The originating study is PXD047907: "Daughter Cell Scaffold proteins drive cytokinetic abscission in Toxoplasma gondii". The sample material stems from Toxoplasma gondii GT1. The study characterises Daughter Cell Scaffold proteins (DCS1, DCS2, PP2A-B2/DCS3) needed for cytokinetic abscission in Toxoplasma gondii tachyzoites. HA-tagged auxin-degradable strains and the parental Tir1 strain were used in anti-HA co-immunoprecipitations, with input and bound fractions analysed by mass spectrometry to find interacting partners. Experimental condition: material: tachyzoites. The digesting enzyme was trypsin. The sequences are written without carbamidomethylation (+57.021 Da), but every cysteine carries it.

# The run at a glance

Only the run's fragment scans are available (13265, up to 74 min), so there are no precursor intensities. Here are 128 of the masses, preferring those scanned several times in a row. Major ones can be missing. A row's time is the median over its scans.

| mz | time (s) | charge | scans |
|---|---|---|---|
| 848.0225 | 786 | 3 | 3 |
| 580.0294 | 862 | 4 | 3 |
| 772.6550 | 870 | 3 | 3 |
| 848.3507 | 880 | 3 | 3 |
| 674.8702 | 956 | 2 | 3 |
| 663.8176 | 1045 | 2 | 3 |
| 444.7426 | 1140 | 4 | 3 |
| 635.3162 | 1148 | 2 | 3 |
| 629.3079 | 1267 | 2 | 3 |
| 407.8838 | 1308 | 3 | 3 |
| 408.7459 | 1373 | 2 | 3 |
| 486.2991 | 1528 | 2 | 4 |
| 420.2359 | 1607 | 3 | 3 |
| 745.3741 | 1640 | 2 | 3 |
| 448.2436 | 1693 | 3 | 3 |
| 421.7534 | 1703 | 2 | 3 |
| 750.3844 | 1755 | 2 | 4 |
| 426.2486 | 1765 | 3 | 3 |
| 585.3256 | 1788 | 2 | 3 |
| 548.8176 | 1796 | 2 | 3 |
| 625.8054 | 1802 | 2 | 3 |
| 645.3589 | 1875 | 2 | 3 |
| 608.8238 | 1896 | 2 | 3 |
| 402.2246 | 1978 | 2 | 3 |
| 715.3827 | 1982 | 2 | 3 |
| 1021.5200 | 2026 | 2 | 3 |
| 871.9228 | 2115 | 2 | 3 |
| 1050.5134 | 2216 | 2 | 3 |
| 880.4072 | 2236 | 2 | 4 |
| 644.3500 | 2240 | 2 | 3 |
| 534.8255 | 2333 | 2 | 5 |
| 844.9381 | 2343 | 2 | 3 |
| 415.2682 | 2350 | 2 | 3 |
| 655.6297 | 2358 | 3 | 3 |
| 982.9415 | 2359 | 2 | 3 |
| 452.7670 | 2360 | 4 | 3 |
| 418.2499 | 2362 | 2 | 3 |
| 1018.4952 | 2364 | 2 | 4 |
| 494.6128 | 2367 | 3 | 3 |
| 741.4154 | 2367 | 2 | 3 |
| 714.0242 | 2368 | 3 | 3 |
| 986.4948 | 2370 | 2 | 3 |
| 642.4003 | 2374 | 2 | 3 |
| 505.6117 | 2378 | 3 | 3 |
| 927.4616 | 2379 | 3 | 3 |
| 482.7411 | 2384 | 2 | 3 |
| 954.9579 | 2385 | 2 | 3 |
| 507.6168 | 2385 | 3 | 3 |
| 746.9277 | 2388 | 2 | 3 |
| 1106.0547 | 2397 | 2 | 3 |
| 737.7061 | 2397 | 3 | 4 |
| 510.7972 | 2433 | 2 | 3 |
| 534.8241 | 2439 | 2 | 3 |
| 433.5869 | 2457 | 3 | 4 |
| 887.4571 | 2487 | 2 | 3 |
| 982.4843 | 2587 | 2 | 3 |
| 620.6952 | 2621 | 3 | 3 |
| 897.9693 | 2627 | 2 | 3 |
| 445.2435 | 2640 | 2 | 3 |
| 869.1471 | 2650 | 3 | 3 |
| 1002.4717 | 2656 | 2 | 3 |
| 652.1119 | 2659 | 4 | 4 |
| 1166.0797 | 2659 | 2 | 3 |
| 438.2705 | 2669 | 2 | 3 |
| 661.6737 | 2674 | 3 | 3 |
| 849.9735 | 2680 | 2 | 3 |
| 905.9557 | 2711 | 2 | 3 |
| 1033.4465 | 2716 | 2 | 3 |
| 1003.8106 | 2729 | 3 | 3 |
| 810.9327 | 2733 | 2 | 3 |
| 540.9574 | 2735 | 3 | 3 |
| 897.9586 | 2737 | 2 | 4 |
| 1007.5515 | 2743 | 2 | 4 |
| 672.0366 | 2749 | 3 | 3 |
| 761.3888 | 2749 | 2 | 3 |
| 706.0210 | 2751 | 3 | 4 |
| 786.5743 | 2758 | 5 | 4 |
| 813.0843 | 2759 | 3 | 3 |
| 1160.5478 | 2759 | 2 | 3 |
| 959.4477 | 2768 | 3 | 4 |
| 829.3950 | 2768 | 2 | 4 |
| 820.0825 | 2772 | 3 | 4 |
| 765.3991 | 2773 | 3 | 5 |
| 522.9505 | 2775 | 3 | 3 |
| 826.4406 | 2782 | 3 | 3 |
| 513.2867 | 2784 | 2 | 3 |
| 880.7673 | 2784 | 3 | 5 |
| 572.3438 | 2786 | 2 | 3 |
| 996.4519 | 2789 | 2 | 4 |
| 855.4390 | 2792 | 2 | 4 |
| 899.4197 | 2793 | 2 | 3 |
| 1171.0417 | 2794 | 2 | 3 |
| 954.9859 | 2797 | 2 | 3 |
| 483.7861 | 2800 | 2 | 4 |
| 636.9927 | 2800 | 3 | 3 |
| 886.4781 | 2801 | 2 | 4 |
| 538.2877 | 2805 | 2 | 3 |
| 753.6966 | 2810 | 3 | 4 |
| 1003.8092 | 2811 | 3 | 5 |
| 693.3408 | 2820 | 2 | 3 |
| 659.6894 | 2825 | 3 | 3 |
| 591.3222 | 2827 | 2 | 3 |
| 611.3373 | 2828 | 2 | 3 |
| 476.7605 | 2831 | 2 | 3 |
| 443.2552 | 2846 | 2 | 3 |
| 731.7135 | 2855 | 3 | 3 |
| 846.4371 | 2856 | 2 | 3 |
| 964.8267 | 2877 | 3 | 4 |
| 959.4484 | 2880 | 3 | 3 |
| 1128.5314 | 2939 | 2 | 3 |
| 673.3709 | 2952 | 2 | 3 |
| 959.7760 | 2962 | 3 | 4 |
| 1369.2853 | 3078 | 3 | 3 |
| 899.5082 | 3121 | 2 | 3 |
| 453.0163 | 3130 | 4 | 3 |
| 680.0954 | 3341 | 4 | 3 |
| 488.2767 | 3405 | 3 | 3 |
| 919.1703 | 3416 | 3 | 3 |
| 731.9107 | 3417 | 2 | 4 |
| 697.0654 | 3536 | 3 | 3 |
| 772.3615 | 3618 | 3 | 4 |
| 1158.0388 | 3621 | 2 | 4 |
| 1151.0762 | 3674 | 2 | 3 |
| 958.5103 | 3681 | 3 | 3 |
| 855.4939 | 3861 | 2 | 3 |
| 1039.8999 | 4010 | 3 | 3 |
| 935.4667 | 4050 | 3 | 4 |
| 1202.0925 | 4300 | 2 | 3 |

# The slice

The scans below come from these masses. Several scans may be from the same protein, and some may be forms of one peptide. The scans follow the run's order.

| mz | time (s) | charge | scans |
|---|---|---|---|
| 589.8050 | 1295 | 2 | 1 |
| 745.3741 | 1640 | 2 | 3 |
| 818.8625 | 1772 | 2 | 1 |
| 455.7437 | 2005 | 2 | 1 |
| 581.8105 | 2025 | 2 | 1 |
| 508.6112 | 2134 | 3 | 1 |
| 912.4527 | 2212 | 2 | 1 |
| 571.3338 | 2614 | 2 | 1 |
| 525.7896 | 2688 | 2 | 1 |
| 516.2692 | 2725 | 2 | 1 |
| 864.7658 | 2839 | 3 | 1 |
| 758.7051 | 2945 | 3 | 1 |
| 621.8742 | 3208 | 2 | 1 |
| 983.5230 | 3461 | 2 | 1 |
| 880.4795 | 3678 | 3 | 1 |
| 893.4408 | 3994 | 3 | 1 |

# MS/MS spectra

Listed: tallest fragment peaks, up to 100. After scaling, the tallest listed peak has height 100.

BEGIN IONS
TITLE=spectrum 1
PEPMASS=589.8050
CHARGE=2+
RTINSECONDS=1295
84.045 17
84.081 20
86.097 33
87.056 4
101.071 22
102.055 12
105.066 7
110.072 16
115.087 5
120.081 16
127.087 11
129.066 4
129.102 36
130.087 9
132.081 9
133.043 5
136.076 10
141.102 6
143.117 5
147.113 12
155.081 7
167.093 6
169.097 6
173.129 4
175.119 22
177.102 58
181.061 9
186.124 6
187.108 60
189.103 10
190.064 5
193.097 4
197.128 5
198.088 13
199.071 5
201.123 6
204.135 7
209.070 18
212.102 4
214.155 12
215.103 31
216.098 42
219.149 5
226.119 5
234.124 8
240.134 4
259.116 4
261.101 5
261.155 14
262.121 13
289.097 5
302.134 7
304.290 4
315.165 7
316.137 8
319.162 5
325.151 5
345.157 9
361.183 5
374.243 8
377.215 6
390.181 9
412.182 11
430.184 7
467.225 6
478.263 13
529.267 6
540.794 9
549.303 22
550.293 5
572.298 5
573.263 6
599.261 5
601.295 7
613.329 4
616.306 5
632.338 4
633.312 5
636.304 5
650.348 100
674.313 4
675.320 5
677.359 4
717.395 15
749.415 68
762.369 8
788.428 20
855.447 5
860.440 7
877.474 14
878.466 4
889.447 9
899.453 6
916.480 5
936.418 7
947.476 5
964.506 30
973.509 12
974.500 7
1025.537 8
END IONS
Call: DVSQVTATTTR, 0.99
Peak assignments: immonium Q-NH3 = 84.045; immonium Q = 101.071; y1 = 175.119; a2 = 187.108; b2 = 215.103; b3 = 302.134; int VSQ = 315.165; y3 = 377.215; b4-H2O = 412.182; y4 = 478.263; b5 = 529.267; y5 = 549.303; y6-H2O = 632.338; y6 = 650.348; y7 = 749.415; y8-NH3 = 860.440; y8 = 877.474; y9-NH3 = 947.476; y9 = 964.506

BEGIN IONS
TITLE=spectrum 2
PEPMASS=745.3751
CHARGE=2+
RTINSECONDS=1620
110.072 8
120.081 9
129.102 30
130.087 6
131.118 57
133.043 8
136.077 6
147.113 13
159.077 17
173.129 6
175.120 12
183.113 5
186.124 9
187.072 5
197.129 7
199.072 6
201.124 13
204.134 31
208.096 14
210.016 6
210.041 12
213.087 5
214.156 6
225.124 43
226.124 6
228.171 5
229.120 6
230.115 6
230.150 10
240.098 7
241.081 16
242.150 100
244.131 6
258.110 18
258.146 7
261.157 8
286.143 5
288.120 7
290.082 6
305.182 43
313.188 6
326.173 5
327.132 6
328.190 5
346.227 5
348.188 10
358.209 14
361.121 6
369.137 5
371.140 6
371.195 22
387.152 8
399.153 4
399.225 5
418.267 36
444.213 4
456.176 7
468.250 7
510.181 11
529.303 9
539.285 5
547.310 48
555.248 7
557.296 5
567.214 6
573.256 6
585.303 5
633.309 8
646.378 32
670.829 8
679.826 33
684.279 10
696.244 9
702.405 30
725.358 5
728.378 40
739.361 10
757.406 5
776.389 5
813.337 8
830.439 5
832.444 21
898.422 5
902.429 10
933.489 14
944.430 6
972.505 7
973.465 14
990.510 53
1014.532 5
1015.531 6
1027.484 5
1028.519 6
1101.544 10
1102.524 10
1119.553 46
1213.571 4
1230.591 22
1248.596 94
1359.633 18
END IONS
Call: unidentified

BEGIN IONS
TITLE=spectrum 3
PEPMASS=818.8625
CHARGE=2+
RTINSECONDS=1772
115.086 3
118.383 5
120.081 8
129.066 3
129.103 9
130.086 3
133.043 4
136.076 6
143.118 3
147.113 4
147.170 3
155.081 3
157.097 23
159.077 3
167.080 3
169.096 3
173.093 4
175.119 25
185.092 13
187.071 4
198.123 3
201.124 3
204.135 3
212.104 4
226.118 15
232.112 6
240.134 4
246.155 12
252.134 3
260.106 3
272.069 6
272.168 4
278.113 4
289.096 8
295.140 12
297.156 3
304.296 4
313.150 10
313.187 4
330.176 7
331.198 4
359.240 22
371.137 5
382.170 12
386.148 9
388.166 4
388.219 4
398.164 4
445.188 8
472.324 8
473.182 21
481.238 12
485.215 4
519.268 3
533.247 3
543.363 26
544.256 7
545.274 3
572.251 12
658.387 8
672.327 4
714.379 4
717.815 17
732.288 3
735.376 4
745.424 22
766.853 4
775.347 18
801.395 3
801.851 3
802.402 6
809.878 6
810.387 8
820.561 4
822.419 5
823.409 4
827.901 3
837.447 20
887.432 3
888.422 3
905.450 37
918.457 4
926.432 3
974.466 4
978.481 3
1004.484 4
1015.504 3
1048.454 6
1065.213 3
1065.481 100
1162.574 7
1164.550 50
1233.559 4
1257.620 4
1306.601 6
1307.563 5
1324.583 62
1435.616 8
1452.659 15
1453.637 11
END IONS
Call: SPQCVCCSDAILAR, 0.99
Peak assignments: immonium C(cam) = 133.043; a2 = 157.097; int DA-CO = 159.077; b2-H2O = 167.080; y1 = 175.119; b2 = 185.092; int DA = 187.071; int PQ-CO = 198.123; int PQ = 226.118; int CV-CO = 232.112; y2 = 246.155; int CV = 260.106; int QC = 289.096; b3-H2O = 295.140; b3 = 313.150; y3 = 359.240; int PQC = 386.148; int QCV = 388.166; a4 = 445.188; y4 = 472.324; b4 = 473.182; int PQCV = 485.215; y9^2+ = 533.247; y5 = 543.363; a5 = 544.256; b5 = 572.251; y6 = 658.387; y12-H2O^2+ = 717.815; b6 = 732.288; y7 = 745.424; y13^2+ = 775.347; y8-H2O = 887.432; y8-NH3 = 888.422; y8 = 905.450; y9-NH3 = 1048.454; y9 = 1065.481; y10 = 1164.550; y11-NH3 = 1307.563; y11 = 1324.583; y12-NH3 = 1435.616; y12 = 1452.659

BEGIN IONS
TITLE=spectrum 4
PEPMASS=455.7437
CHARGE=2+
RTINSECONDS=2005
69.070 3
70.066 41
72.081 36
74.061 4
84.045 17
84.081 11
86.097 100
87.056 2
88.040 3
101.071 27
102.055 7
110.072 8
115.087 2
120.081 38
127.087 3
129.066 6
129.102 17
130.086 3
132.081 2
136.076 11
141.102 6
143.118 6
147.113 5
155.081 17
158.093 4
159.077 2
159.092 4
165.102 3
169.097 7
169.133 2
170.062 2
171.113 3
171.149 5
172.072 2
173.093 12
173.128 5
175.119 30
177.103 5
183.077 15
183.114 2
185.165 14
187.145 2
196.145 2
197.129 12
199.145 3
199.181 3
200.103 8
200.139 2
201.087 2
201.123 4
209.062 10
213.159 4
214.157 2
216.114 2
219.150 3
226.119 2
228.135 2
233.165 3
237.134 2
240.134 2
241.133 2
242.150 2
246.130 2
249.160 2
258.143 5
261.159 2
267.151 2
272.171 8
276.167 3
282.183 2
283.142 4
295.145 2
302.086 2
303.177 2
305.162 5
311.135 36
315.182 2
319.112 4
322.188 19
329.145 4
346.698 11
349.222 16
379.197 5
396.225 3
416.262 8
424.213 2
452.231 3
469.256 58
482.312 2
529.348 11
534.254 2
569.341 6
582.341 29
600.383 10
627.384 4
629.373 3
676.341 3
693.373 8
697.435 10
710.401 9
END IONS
Call: EAQIFFR, 0.99
Peak assignments: immonium E-H2O = 84.045; immonium L/I = 86.097; immonium Q = 101.071; a1 = 102.055; immonium F = 120.081; y1-NH3 = 158.093; a2 = 173.093; y1 = 175.119; b2-H2O = 183.077; int AQ = 200.103; b2 = 201.087; int QI-CO = 214.157; int IF-CO = 233.165; int QI = 242.150; int IF = 261.159; int FF-CO = 267.151; int FF = 295.145; y2-NH3 = 305.162; b3-H2O = 311.135; y2 = 322.188; b3 = 329.145; y3-NH3 = 452.231; y3 = 469.256; y4 = 582.341; y5-NH3 = 693.373; y5 = 710.401

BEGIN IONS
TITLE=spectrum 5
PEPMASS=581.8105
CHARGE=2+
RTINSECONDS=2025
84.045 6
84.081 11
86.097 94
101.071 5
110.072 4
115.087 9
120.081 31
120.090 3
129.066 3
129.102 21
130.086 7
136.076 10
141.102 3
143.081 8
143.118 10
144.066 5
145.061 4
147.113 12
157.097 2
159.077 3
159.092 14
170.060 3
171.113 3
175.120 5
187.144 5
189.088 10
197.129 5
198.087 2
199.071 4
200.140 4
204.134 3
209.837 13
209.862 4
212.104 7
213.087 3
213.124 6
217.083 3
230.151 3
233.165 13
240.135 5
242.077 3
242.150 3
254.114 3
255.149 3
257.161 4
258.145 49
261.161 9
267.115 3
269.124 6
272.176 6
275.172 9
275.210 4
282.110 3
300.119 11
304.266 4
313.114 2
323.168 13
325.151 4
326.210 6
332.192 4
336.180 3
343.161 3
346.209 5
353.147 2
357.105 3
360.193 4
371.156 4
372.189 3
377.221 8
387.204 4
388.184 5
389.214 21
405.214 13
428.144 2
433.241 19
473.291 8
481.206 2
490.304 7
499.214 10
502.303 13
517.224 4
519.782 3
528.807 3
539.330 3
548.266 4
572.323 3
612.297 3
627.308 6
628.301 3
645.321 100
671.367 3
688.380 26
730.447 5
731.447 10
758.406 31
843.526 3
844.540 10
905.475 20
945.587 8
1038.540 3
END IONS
Call: SGLFLPDSAQK, 0.99
Peak assignments: immonium Q-NH3 = 84.045; immonium K-NH3 = 84.081; immonium L/I = 86.097; immonium Q = 101.071; immonium F = 120.081; y1-H2O = 129.102; y1-NH3 = 130.086; int GL-CO = 143.118; b2 = 145.061; y1 = 147.113; int SA = 159.077; int GL = 171.113; int PD = 213.087; a3 = 230.151; int LF-CO = 233.165; b3-H2O = 240.135; y2-H2O = 257.161; b3 = 258.145; int LF = 261.161; y2 = 275.172; int PDS-H2O = 282.110; int PDS = 300.119; y3 = 346.209; int PDSA = 371.156; a4 = 377.221; b4-H2O = 387.204; b4 = 405.214; y4 = 433.241; int PDSAQ = 499.214; y5 = 548.266; y6-H2O = 627.308; y6 = 645.321; y7 = 758.406; y8 = 905.475

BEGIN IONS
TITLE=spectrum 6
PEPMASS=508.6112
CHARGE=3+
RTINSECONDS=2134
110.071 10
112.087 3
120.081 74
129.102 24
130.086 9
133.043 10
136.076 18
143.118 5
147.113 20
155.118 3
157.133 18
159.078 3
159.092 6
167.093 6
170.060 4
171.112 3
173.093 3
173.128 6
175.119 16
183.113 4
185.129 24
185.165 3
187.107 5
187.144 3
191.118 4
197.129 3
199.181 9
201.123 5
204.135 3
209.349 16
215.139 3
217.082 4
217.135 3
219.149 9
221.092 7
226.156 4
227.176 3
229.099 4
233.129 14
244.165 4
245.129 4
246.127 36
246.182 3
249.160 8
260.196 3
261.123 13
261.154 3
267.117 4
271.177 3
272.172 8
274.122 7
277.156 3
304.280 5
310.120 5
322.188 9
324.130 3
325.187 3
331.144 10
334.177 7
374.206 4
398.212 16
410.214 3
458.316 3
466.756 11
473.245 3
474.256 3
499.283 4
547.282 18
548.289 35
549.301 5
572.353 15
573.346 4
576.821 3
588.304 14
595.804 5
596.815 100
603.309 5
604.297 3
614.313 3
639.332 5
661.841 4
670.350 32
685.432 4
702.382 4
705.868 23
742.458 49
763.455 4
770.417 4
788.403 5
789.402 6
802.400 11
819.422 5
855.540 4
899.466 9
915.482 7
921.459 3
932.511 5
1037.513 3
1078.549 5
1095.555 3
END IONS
Call: IAFPYLYNNRPR, 0.99
Peak assignments: immonium R-NH3 = 112.087; immonium F = 120.081; immonium Y = 136.076; a2 = 157.133; y1 = 175.119; b2 = 185.129; int FP-CO = 217.135; int PY-CO = 233.129; int FP = 245.129; int YL-CO = 249.160; int PY = 261.123; y2 = 272.172; int YL = 277.156; int PYL = 374.206; y9^3+ = 398.212; y6^2+ = 410.214; y7^2+ = 466.756; y8^2+ = 548.289; y9-NH3^2+ = 588.304; y9^2+ = 596.815; y5-NH3 = 639.332; y10-NH3^2+ = 661.841; y10^2+ = 670.350; y11^2+ = 705.868; y6-NH3 = 802.400; y6 = 819.422; y7-NH3 = 915.482; y7 = 932.511

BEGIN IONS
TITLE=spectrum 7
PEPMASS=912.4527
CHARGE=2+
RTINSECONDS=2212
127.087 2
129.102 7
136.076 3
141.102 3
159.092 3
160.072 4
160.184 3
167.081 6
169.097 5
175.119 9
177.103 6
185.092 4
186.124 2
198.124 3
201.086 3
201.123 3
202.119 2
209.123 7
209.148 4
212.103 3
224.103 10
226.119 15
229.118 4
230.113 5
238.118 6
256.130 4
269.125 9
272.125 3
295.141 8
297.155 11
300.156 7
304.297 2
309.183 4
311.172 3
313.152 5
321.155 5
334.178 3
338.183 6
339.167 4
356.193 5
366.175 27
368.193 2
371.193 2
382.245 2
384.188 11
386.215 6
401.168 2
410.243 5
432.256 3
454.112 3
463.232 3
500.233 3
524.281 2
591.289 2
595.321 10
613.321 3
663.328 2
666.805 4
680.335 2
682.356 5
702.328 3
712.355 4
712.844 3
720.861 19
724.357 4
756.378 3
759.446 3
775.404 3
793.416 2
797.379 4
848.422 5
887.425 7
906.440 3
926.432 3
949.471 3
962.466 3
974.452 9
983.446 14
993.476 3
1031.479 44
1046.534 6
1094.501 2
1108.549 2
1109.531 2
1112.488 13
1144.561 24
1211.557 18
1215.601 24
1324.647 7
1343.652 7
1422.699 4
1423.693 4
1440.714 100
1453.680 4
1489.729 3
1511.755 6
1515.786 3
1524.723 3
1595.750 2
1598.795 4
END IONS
Call: AGPSAPQALGSYEYGSLR, 0.99
Peak assignments: immonium Y = 136.076; int AP-CO = 141.102; int PS-H2O = 167.081; int AP = 169.097; y1 = 175.119; int PS = 185.092; a3 = 198.124; int SL = 201.123; b3 = 226.119; int PSA-H2O = 238.118; int PSA = 256.130; b4-H2O = 295.141; int APQ = 297.155; b4 = 313.152; a5 = 356.193; b5-H2O = 366.175; int APQA = 368.193; b5 = 384.188; int PQAL = 410.243; y4 = 432.256; b6-H2O = 463.232; b7-H2O = 591.289; y5 = 595.321; y12-H2O^2+ = 663.328; b8 = 680.335; y13-NH3^2+ = 712.355; y13^2+ = 720.861; y6 = 724.357; y14^2+ = 756.378; b9-H2O = 775.404; b9 = 793.416; y16^2+ = 848.422; y7 = 887.425; y8 = 974.452; y9 = 1031.479; y10 = 1144.561; b13-H2O = 1211.557; y11 = 1215.601; y12 = 1343.652; y13-H2O = 1422.699; y13-NH3 = 1423.693; y13 = 1440.714; y14 = 1511.755; y15 = 1598.795

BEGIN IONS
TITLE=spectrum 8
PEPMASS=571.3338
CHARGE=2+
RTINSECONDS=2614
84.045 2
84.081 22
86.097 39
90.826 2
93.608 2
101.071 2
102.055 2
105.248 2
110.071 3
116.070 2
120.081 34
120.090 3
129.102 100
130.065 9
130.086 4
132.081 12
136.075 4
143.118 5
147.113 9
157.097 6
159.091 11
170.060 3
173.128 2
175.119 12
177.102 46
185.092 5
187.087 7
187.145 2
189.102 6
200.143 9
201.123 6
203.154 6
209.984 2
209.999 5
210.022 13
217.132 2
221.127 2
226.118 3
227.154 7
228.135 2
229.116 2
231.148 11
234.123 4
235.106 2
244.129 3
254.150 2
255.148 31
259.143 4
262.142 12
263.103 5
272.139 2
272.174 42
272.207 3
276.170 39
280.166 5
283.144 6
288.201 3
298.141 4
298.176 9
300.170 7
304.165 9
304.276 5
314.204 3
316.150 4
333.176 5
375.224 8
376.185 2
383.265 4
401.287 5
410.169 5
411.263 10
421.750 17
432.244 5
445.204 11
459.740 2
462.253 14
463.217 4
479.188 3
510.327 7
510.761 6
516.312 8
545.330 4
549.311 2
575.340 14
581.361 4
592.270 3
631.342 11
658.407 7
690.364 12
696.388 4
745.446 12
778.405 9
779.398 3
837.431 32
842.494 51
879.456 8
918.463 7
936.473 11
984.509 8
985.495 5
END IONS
Call: WLPSLLVADK, 0.99
Peak assignments: immonium K-NH3 = 84.081; immonium L/I = 86.097; y1-H2O = 129.102; y1-NH3 = 130.086; y1 = 147.113; immonium W = 159.091; y2-H2O = 244.129; y2 = 262.142; a2 = 272.174; int LPS-H2O = 280.166; int LPS = 298.176; b2 = 300.170; int SLL = 314.204; y3-NH3 = 316.150; y3 = 333.176; int LPSL = 411.263; y8^2+ = 421.750; y4 = 432.244; int PSLLV = 510.327; y5 = 545.330; int PSLLVA = 581.361; y6 = 658.407; y7 = 745.446; y8 = 842.494

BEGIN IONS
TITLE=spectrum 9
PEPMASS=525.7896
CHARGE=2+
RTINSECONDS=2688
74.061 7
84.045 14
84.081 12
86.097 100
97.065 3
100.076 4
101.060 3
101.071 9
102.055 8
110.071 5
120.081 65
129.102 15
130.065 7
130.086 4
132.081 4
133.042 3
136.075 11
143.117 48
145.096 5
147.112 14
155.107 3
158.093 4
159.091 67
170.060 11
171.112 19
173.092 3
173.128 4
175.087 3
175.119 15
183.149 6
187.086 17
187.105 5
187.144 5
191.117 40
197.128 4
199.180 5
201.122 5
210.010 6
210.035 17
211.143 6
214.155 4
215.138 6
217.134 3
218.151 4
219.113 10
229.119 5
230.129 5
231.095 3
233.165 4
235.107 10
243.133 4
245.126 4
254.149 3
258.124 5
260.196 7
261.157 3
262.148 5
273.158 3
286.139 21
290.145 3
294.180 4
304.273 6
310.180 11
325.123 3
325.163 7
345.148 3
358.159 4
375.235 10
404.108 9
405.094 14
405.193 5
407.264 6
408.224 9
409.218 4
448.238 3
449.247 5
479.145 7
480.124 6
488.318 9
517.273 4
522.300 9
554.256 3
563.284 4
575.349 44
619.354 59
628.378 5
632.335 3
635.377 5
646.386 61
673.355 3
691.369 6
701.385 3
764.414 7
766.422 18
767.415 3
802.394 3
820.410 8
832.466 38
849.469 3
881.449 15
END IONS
Call: AFWASLLSR, 0.99
Peak assignments: immonium L/I = 86.097; immonium F = 120.081; y1-NH3 = 158.093; immonium W = 159.091; int SL-CO = 173.128; y1 = 175.119; a2 = 191.117; int SL = 201.122; b2 = 219.113; int WA-CO = 230.129; y2-NH3 = 245.126; int WA = 258.124; y2 = 262.148; y3 = 375.235; b3 = 405.193; y7-NH3^2+ = 408.224; y4 = 488.318; precursor-NH3^2+ = 517.273; y5 = 575.349; y6-H2O = 628.378; y6 = 646.386; y7 = 832.466
Likely also present: GLDFPLSFR, 2+, precursor 526.28. Ions: b2 = 171.112; b3 = 286.139; y3 = 409.218; y4 = 522.300; y5 = 619.354; y6 = 766.422; y7 = 881.449

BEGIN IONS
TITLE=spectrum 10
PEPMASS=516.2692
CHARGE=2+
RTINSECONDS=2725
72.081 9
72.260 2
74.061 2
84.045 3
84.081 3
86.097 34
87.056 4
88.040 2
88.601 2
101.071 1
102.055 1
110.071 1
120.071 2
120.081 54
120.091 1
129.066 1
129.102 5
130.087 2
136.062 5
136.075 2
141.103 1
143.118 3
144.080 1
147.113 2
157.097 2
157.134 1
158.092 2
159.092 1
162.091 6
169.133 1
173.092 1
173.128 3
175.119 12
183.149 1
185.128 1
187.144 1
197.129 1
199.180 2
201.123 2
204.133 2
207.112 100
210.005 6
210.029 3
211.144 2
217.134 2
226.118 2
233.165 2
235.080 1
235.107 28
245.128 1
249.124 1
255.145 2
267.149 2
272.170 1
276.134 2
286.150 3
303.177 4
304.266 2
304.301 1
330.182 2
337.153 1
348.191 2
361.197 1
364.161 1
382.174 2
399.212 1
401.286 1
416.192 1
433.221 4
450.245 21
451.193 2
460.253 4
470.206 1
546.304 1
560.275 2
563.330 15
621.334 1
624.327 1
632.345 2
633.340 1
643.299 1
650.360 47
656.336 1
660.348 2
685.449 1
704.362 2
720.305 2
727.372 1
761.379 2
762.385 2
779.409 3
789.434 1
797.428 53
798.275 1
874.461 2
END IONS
Call: SFFSIFQR, 0.99
Peak assignments: immonium Q-NH3 = 84.045; immonium L/I = 86.097; immonium Q = 101.071; immonium F = 120.081; y1-NH3 = 158.092; int SI-CO = 173.128; y1 = 175.119; int SI = 201.123; a2 = 207.112; b2 = 235.107; int FQ = 276.134; y2-NH3 = 286.150; y2 = 303.177; int FSI-H2O = 330.182; int FSI = 348.191; b3-H2O = 364.161; b3 = 382.174; y3-NH3 = 433.221; y3 = 450.245; b4-H2O = 451.193; y4-NH3 = 546.304; y4 = 563.330; y5-H2O = 632.345; y5-NH3 = 633.340; y5 = 650.360; y6 = 797.428

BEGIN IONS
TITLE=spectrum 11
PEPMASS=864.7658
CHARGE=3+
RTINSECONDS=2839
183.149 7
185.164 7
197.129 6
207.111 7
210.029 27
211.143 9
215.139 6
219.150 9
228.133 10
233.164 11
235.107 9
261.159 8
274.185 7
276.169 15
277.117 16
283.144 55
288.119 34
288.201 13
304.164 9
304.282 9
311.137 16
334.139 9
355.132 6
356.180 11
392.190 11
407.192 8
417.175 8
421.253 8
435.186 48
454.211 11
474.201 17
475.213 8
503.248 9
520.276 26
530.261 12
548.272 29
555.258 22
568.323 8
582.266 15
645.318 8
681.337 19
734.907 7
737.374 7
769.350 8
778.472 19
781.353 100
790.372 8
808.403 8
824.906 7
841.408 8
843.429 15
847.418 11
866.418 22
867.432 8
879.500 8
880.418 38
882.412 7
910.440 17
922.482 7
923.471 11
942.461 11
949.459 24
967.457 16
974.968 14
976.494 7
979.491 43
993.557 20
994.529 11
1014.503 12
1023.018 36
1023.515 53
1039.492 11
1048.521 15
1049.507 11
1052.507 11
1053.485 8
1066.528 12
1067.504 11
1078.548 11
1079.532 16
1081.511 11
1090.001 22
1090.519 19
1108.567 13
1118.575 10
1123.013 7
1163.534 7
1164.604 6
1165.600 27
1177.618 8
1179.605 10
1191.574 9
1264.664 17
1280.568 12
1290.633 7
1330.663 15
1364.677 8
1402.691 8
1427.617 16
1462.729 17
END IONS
Call: TGEFIPPCVQVGQTVVVPEYGGMK, 0.99
Peak assignments: b3 = 288.119; y6-NH3^2+ = 334.139; y4 = 392.190; a4 = 407.192; b4-H2O = 417.175; b4 = 435.186; int PPCV = 454.211; a5 = 520.276; b5-H2O = 530.261; b5 = 548.272; y5 = 555.258; int PPCVQ = 582.266; b6 = 645.318; int PPCVQV = 681.337; y7 = 781.353; y8 = 880.418; y9 = 979.491; y19-NH3^2+ = 1014.503; y19^2+ = 1023.018; y19^2+ iso1 = 1023.515; y10 = 1078.548; y11 = 1179.605; y12-NH3 = 1290.633; y13 = 1364.677

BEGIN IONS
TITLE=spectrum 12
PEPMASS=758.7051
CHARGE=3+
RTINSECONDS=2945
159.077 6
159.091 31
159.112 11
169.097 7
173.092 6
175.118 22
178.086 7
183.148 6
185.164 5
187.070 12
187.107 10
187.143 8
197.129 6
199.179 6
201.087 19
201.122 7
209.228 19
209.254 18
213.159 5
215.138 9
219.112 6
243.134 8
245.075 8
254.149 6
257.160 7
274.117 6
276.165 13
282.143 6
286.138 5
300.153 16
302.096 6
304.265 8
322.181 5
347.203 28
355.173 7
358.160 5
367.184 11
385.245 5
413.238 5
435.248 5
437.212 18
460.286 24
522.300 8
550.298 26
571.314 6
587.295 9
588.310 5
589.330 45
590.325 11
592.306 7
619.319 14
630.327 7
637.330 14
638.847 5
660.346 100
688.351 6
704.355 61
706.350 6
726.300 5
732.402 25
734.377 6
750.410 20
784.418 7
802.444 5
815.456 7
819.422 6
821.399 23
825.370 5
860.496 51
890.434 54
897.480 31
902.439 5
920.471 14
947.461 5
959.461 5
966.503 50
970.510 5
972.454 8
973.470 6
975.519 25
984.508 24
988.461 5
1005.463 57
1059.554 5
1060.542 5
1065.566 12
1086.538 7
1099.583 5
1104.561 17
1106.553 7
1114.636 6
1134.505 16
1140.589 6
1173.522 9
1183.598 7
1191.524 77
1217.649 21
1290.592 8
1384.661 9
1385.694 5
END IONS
Call: AVEHLSLFSVGEDWDEIATR, 0.99
Peak assignments: int GE-CO = 159.077; immonium W = 159.091; int SV-CO = 159.112; int SV-H2O = 169.097; int AT = 173.092; y1 = 175.118; int GE = 187.070; int SV = 187.107; int LS = 201.122; int EI-CO = 215.138; b4^2+ = 219.112; int EI = 243.134; int ED = 245.075; y2 = 276.165; b3-H2O = 282.143; int VGE = 286.138; b3 = 300.153; int GED = 302.096; y3 = 347.203; int DEI = 358.160; b4 = 437.212; y4 = 460.286; a5 = 522.300; b5 = 550.298; y5-H2O = 571.314; y5 = 589.330; b6-H2O = 619.319; b6 = 637.330; y6 = 704.355; b7-H2O = 732.402; b7 = 750.410; y7 = 890.434; b8 = 897.480; b9-H2O = 966.503; b9 = 984.508; y8 = 1005.463; b10-H2O = 1065.566; y9 = 1134.505; b11 = 1140.589; y10-H2O = 1173.522; y10 = 1191.524; y11 = 1290.592; b13 = 1384.661

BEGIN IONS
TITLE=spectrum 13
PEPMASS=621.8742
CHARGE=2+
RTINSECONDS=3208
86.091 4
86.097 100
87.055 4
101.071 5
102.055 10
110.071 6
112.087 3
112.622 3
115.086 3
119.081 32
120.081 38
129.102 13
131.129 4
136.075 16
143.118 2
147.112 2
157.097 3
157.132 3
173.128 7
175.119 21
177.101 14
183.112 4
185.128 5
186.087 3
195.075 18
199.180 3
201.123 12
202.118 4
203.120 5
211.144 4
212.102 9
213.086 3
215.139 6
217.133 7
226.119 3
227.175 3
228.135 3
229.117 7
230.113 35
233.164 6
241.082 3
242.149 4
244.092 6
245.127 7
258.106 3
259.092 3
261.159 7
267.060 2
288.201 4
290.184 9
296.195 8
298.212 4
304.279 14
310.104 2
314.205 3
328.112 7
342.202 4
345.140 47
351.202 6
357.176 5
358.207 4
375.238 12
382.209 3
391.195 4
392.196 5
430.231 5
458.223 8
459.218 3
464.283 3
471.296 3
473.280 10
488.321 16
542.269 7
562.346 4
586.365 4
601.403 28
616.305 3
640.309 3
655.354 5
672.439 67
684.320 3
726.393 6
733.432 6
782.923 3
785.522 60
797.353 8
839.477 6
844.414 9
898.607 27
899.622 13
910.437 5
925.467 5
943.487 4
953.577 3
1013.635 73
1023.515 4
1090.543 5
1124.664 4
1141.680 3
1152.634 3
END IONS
Call: TQDLLALLSLR, 0.99
Peak assignments: immonium L/I = 86.097; immonium Q = 101.071; immonium R-NH3 = 112.087; int LA-CO = 157.132; int LS-CO = 173.128; y1 = 175.119; int LS-H2O = 183.112; int LA = 185.128; int LL-CO = 199.180; int LS = 201.123; a2 = 202.118; b2-H2O = 212.102; b2-NH3 = 213.086; int LL = 227.175; int DL = 229.117; b2 = 230.113; int QD = 244.092; y2 = 288.201; int LLS-H2O = 296.195; int LLA = 298.212; int LLS = 314.205; b3-NH3 = 328.112; int DLL = 342.202; b3 = 345.140; int QDL = 357.176; y3-NH3 = 358.207; y3 = 375.238; a4 = 430.231; b4 = 458.223; y4-NH3 = 471.296; y4 = 488.321; y10-H2O^2+ = 562.346; y5 = 601.403; y6 = 672.439; y7 = 785.522; y8 = 898.607; y9 = 1013.635; y10-NH3 = 1124.664

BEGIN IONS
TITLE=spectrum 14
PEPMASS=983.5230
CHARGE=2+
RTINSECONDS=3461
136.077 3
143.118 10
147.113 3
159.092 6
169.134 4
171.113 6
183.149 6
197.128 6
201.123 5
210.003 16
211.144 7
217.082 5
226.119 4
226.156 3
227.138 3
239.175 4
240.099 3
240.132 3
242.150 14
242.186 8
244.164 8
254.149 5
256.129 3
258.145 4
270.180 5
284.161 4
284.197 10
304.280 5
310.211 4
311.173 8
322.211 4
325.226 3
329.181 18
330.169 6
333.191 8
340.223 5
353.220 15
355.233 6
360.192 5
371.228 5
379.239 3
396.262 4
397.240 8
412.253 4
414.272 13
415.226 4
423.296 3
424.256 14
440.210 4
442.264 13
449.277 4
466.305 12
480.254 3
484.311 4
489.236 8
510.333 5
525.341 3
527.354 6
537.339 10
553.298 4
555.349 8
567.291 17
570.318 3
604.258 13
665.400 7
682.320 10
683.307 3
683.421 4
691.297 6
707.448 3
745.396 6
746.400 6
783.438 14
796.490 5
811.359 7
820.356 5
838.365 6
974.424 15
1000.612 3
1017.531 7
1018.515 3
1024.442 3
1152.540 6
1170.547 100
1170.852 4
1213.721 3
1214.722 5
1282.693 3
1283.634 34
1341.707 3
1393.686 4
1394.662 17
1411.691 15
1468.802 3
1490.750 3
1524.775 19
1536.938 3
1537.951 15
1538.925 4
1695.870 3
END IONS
Call: ASLGLLQLPVYEDSFWK, 0.99
Peak assignments: immonium Y = 136.077; int LG-CO = 143.118; y1 = 147.113; immonium W = 159.092; int PV-CO = 169.134; int LG = 171.113; int LP-CO = 183.149; int PV = 197.128; int SL = 201.123; int LP = 211.144; int SLG-H2O = 240.132; int LQ = 242.150; a3 = 244.164; b3-H2O = 254.149; int SLG = 258.145; int LGL = 284.197; int LPV = 310.211; b4-H2O = 311.173; b4 = 329.181; y2 = 333.191; int LLQ = 355.233; int PVY = 360.192; int SLGL = 371.228; int GLLQ = 412.253; a5 = 414.272; b5-H2O = 424.256; b5 = 442.264; y3 = 480.254; int PVYE = 489.236; a6 = 527.354; b6-H2O = 537.339; b6 = 555.349; y4 = 567.291; int PVYED = 604.258; b7-H2O = 665.400; y5 = 682.320; int PVYEDS = 691.297; b8 = 796.490; y6 = 811.359; y7 = 974.424; y9-H2O = 1152.540; y9 = 1170.547; y10 = 1283.634; y11-H2O = 1393.686; y11-NH3 = 1394.662; y11 = 1411.691; y12 = 1524.775

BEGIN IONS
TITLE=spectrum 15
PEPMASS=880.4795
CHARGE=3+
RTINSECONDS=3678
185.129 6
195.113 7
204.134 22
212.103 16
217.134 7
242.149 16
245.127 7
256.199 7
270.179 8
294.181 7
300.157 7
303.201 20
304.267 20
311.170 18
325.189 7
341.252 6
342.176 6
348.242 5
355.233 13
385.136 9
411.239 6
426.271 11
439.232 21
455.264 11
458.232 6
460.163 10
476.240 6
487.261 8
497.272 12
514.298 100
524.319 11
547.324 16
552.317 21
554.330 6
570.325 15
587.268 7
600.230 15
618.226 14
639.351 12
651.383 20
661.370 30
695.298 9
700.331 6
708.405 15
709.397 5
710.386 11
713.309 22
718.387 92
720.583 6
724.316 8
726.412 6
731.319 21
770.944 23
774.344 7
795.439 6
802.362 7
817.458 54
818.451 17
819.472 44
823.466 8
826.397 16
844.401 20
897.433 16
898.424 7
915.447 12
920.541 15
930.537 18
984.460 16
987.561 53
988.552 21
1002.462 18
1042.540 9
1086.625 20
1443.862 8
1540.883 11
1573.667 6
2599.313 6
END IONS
Call: GSAEDSALLASPPPFIVGLVGFPNVGK, 0.99
Peak assignments: int AL = 185.129; int PP = 195.113; y2 = 204.134; int PN = 212.103; int PF-CO = 217.134; int PF = 245.127; int IVG = 270.179; y3 = 303.201; int PNV = 311.170; int PPPF = 439.232; int PPFI = 455.264; b5 = 460.163; y5-NH3 = 497.272; y5 = 514.298; int PPPFI = 552.317; int PPFIV = 554.330; b7-H2O = 600.230; int PPPFIV = 651.383; y6 = 661.370; b8-H2O = 713.309; y7 = 718.387; b8 = 731.319; y15^2+ = 770.944; y8 = 817.458; y16^2+ = 819.472; b9-H2O = 826.397; b9 = 844.401; b10-H2O = 897.433; b10 = 915.447; y9 = 930.537; b11-H2O = 984.460; y10 = 987.561; b11 = 1002.462; y11 = 1086.625; y15 = 1540.883

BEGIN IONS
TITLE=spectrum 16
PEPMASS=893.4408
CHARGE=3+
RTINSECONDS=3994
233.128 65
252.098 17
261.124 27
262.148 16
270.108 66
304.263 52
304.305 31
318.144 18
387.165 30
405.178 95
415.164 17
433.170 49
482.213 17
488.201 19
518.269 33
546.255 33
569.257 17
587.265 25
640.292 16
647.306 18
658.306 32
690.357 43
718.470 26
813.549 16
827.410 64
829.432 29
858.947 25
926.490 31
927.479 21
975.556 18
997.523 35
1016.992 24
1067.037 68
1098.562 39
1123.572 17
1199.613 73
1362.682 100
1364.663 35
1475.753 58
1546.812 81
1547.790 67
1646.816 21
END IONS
Call: DGPYITGEEAVAIYTTAVHWLESR, 0.99
Peak assignments: int PY-CO = 233.128; b3-H2O = 252.098; int PY = 261.124; y2 = 262.148; b3 = 270.108; int GPY = 318.144; a4 = 405.178; b4-H2O = 415.164; b4 = 433.170; b5 = 546.255; b6 = 647.306; y5 = 690.357; y6 = 827.410; y15^2+ = 858.947; y7 = 926.490; y8 = 997.523; y19^2+ = 1067.037; y9 = 1098.562; y20^2+ = 1123.572; y10 = 1199.613; y11 = 1362.682; y12 = 1475.753; y13 = 1546.812

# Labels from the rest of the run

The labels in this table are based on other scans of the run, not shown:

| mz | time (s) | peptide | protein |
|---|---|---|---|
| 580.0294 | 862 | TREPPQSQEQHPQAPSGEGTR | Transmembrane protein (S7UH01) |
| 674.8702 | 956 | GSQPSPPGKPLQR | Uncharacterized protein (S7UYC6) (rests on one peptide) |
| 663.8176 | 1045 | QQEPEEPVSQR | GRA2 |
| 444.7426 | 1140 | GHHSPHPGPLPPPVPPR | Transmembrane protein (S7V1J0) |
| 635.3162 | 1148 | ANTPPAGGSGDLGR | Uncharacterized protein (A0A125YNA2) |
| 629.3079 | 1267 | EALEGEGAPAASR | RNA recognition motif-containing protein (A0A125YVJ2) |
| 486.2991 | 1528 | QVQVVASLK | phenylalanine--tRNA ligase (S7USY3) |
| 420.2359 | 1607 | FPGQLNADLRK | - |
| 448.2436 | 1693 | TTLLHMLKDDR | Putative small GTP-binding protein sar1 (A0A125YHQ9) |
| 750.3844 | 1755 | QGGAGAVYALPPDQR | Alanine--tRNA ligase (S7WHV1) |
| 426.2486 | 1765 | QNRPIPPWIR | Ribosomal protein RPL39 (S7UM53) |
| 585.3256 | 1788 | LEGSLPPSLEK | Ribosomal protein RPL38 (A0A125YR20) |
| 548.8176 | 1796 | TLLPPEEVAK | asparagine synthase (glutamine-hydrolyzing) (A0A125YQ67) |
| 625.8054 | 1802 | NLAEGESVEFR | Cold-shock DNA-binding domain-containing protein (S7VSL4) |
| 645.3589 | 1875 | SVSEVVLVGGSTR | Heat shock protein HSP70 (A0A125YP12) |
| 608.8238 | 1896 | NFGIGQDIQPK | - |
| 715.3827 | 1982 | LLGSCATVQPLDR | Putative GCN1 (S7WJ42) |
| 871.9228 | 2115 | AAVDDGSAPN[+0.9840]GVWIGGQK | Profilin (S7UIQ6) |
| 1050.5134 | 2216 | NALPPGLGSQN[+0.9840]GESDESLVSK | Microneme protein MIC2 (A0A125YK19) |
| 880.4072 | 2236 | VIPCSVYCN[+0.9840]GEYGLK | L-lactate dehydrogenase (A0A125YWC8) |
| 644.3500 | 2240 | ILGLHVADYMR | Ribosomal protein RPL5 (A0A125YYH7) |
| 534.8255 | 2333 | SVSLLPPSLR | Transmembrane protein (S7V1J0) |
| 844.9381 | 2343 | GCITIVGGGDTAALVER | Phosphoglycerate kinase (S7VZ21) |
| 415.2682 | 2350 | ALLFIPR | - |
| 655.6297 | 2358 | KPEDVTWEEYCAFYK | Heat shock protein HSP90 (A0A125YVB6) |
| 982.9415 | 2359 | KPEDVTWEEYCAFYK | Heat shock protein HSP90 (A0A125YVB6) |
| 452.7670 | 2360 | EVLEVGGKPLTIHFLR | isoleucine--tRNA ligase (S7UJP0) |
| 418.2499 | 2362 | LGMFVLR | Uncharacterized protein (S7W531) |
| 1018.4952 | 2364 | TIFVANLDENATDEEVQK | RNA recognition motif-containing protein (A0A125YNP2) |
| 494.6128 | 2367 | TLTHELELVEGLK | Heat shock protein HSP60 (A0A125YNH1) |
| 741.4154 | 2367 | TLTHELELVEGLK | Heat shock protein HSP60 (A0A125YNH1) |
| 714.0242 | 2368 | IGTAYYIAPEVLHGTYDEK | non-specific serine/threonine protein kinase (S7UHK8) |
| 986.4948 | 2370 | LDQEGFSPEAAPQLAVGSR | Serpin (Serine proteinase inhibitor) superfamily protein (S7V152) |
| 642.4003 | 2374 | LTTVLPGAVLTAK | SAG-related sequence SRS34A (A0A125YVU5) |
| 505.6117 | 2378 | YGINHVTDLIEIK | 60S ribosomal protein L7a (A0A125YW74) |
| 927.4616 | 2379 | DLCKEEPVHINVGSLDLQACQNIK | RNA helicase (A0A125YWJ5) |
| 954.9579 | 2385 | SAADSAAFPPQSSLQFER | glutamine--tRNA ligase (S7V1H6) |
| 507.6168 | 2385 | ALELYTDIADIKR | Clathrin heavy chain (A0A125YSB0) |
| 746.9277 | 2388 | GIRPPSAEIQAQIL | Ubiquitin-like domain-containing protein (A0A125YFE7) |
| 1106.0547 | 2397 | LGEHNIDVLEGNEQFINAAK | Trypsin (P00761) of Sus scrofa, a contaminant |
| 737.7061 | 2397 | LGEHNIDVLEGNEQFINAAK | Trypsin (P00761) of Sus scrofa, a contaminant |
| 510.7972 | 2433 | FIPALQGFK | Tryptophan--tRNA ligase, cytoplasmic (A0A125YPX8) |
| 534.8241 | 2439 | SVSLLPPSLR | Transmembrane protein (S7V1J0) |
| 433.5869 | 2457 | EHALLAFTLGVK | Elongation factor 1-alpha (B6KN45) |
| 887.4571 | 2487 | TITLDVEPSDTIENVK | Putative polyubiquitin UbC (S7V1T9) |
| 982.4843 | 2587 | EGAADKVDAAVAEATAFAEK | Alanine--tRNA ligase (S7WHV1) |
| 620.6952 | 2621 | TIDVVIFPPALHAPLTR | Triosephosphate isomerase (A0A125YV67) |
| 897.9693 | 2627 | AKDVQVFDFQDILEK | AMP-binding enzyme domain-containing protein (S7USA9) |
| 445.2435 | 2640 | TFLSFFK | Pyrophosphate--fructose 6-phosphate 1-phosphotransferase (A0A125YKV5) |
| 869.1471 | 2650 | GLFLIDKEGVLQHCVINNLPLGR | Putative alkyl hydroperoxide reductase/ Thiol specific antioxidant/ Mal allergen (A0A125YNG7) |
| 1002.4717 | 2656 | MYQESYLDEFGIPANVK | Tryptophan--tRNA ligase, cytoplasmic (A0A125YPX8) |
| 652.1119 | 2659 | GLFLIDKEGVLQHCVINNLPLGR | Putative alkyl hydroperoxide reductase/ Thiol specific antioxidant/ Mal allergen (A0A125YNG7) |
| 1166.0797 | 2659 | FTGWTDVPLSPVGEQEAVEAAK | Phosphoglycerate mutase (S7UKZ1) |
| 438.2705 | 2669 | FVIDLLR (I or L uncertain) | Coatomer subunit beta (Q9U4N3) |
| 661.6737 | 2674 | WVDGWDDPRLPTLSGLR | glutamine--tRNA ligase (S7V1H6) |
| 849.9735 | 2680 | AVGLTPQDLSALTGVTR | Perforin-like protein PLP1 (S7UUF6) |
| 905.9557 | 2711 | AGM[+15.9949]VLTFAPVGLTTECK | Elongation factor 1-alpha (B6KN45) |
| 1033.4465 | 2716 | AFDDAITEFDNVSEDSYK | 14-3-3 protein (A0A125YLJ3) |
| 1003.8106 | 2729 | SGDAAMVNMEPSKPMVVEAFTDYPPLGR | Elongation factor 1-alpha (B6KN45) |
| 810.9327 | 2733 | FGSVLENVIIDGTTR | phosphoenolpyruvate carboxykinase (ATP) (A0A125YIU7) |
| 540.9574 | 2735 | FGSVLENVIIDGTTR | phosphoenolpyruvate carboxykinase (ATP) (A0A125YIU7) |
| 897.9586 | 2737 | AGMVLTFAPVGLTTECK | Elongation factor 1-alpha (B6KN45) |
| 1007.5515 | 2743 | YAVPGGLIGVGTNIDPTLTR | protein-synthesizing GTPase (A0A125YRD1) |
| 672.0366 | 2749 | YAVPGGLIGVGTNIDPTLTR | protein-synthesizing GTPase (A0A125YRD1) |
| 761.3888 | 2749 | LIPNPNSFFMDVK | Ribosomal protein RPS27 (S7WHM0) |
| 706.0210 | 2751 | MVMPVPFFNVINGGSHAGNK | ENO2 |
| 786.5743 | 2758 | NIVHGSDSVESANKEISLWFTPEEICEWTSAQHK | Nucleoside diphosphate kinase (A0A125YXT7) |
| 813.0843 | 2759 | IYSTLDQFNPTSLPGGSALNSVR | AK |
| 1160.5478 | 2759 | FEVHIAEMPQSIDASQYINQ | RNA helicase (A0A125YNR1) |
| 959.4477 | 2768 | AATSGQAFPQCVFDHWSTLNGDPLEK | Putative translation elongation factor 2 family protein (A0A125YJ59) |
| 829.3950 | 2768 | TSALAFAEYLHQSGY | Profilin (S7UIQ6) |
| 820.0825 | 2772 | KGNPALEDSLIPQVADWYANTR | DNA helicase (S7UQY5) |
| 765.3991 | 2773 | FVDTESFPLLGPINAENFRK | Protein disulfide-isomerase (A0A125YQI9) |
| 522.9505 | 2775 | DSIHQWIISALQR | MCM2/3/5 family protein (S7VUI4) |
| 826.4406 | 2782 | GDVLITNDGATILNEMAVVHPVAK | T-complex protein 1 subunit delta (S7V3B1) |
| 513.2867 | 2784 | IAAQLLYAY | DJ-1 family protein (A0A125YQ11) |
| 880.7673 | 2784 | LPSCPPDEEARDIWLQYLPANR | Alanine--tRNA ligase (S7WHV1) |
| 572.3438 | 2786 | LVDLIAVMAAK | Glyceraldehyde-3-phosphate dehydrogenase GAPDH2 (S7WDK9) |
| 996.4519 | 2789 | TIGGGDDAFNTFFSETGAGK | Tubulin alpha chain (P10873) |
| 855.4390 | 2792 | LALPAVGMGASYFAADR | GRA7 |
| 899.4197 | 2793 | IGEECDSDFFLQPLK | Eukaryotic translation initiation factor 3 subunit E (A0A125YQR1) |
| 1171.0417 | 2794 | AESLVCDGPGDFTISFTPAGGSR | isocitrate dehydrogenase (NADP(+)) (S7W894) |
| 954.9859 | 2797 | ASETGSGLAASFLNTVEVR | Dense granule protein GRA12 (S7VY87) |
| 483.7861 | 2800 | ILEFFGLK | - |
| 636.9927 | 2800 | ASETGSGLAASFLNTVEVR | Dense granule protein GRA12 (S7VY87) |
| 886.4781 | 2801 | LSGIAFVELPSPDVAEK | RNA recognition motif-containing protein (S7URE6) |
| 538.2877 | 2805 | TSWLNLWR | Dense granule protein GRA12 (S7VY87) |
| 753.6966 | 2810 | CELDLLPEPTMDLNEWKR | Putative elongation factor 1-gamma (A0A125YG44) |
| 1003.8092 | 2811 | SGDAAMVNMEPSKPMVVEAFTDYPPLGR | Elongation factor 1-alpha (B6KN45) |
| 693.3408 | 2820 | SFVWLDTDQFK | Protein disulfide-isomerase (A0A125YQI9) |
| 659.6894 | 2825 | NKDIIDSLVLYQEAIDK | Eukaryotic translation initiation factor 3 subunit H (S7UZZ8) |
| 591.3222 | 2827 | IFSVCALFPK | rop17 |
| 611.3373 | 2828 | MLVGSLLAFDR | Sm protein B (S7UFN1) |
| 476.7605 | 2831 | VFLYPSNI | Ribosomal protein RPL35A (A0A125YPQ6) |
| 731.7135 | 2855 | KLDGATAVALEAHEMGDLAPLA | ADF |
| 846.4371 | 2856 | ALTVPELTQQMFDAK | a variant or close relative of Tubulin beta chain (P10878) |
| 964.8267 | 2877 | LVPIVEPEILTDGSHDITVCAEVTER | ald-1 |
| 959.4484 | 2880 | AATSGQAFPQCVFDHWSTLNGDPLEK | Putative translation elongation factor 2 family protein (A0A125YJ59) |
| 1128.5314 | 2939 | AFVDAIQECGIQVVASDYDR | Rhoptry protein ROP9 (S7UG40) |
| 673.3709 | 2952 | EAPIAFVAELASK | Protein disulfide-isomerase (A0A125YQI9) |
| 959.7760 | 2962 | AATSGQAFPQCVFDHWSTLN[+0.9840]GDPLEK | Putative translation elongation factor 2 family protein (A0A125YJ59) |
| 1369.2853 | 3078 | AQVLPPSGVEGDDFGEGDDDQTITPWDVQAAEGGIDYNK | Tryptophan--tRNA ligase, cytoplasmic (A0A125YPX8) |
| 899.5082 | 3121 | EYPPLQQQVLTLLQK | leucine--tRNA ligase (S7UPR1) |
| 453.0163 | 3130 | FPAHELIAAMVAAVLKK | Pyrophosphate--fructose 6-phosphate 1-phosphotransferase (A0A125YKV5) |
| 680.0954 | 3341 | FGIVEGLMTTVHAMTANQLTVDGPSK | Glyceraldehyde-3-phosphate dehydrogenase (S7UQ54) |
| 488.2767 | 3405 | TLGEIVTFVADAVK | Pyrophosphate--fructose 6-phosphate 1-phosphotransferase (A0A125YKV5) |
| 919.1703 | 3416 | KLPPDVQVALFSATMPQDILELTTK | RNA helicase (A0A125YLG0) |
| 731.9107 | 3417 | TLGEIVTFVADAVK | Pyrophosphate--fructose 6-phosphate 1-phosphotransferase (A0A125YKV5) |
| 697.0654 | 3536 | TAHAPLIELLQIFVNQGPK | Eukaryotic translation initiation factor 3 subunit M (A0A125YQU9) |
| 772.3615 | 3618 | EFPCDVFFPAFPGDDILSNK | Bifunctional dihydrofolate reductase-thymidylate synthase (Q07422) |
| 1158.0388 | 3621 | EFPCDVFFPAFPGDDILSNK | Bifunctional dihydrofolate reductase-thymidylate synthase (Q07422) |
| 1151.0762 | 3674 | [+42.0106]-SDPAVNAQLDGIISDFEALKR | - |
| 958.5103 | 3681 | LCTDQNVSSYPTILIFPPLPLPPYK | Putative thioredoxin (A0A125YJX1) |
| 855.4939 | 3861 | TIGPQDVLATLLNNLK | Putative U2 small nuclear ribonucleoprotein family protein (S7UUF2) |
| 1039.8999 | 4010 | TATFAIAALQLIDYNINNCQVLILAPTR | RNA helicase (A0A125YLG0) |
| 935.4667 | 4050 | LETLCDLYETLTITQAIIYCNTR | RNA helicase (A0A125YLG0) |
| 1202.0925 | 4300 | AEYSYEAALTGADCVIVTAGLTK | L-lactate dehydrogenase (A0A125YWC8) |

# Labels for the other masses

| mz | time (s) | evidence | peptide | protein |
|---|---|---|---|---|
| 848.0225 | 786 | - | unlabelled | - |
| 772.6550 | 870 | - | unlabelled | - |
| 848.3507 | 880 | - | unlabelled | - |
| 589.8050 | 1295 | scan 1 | DVSQVTATTTR | Pre-mRNA processing splicing factor PRP8 (S7WJ21) |
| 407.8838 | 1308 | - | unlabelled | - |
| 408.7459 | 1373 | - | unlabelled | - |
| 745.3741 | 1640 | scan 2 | unlabelled | - |
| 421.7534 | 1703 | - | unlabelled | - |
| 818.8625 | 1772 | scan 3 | SPQCVCCSDAILAR | Putative autophagy-related protein 7 atg7 (S7V2J5) |
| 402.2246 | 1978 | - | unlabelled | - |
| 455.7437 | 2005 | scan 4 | EAQIFFR | TAP42 family protein (S7WHJ6) |
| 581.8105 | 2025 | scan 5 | SGLFLPDSAQK | 20 kDa chaperonin, chloroplastic (S7UXE3) |
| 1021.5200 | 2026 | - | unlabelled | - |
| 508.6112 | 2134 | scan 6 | IAFPYLYNNRPR | Pre-mRNA processing splicing factor PRP8 (S7WJ21) |
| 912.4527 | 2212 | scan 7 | AGPSAPQALGSYEYGSLR | Transmembrane protein (S7WA73) |
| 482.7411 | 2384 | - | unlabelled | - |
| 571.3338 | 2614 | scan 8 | WLPSLLVADK | Putative autophagy-related protein 7 atg7 (S7V2J5) |
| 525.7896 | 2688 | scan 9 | AFWASLLSR | TAP42 family protein (S7WHJ6) |
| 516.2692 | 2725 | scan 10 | SFFSIFQR | Transmembrane protein (S7WA73) |
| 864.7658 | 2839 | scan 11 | TGEFIPPCVQVGQTVVVPEYGGMK | 20 kDa chaperonin, chloroplastic (S7UXE3) |
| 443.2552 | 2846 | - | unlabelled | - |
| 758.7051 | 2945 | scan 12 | AVEHLSLFSVGEDWDEIATR | TAP42 family protein (S7WHJ6) |
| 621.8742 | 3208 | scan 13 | TQDLLALLSLR | CP-type G domain-containing protein (S7UJK6) |
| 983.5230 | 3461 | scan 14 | ASLGLLQLPVYEDSFWK | Putative autophagy-related protein 7 atg7 (S7V2J5) |
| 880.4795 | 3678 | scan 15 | GSAEDSALLASPPPFIVGLVGFPNVGK | CP-type G domain-containing protein (S7UJK6) |
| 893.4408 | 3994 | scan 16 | DGPYITGEEAVAIYTTAVHWLESR | Pre-mRNA processing splicing factor PRP8 (S7WJ21) |

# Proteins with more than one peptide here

- Scans 1, 6 and 16: 3 peptides of Pre-mRNA processing splicing factor PRP8 (TGGT1_231970, S7WJ21). These scans cover residues 514-525, 999-1022 and 2237-2247 of its 2538 residues.
- Scans 3, 8 and 14: 3 peptides of Putative autophagy-related protein 7 atg7 (TGGT1_229690, S7V2J5). These scans cover residues 297-313, 1067-1076 and 1253-1266 of its 1332 residues.
- Scans 4, 9 and 12: 3 peptides of TAP42 family protein (TGGT1_218250, S7WHJ6). These scans cover residues 192-211, 241-247 and 352-360 of its 512 residues.
- Scans 5 and 11: 2 peptides of 20 kDa chaperonin, chloroplastic (TGGT1_263530, S7UXE3). These scans cover residues 51-61 and 82-105 of its 127 residues.
- Scans 7 and 10: 2 peptides of Transmembrane protein (TGGT1_218240, S7WA73). These scans cover residues 878-895 and 990-997 of its 1249 residues.
- Scans 13 and 15: 2 peptides of CP-type G domain-containing protein (TGGT1_208490, S7UJK6). These scans cover residues 613-623 and 643-669 of its 1054 residues.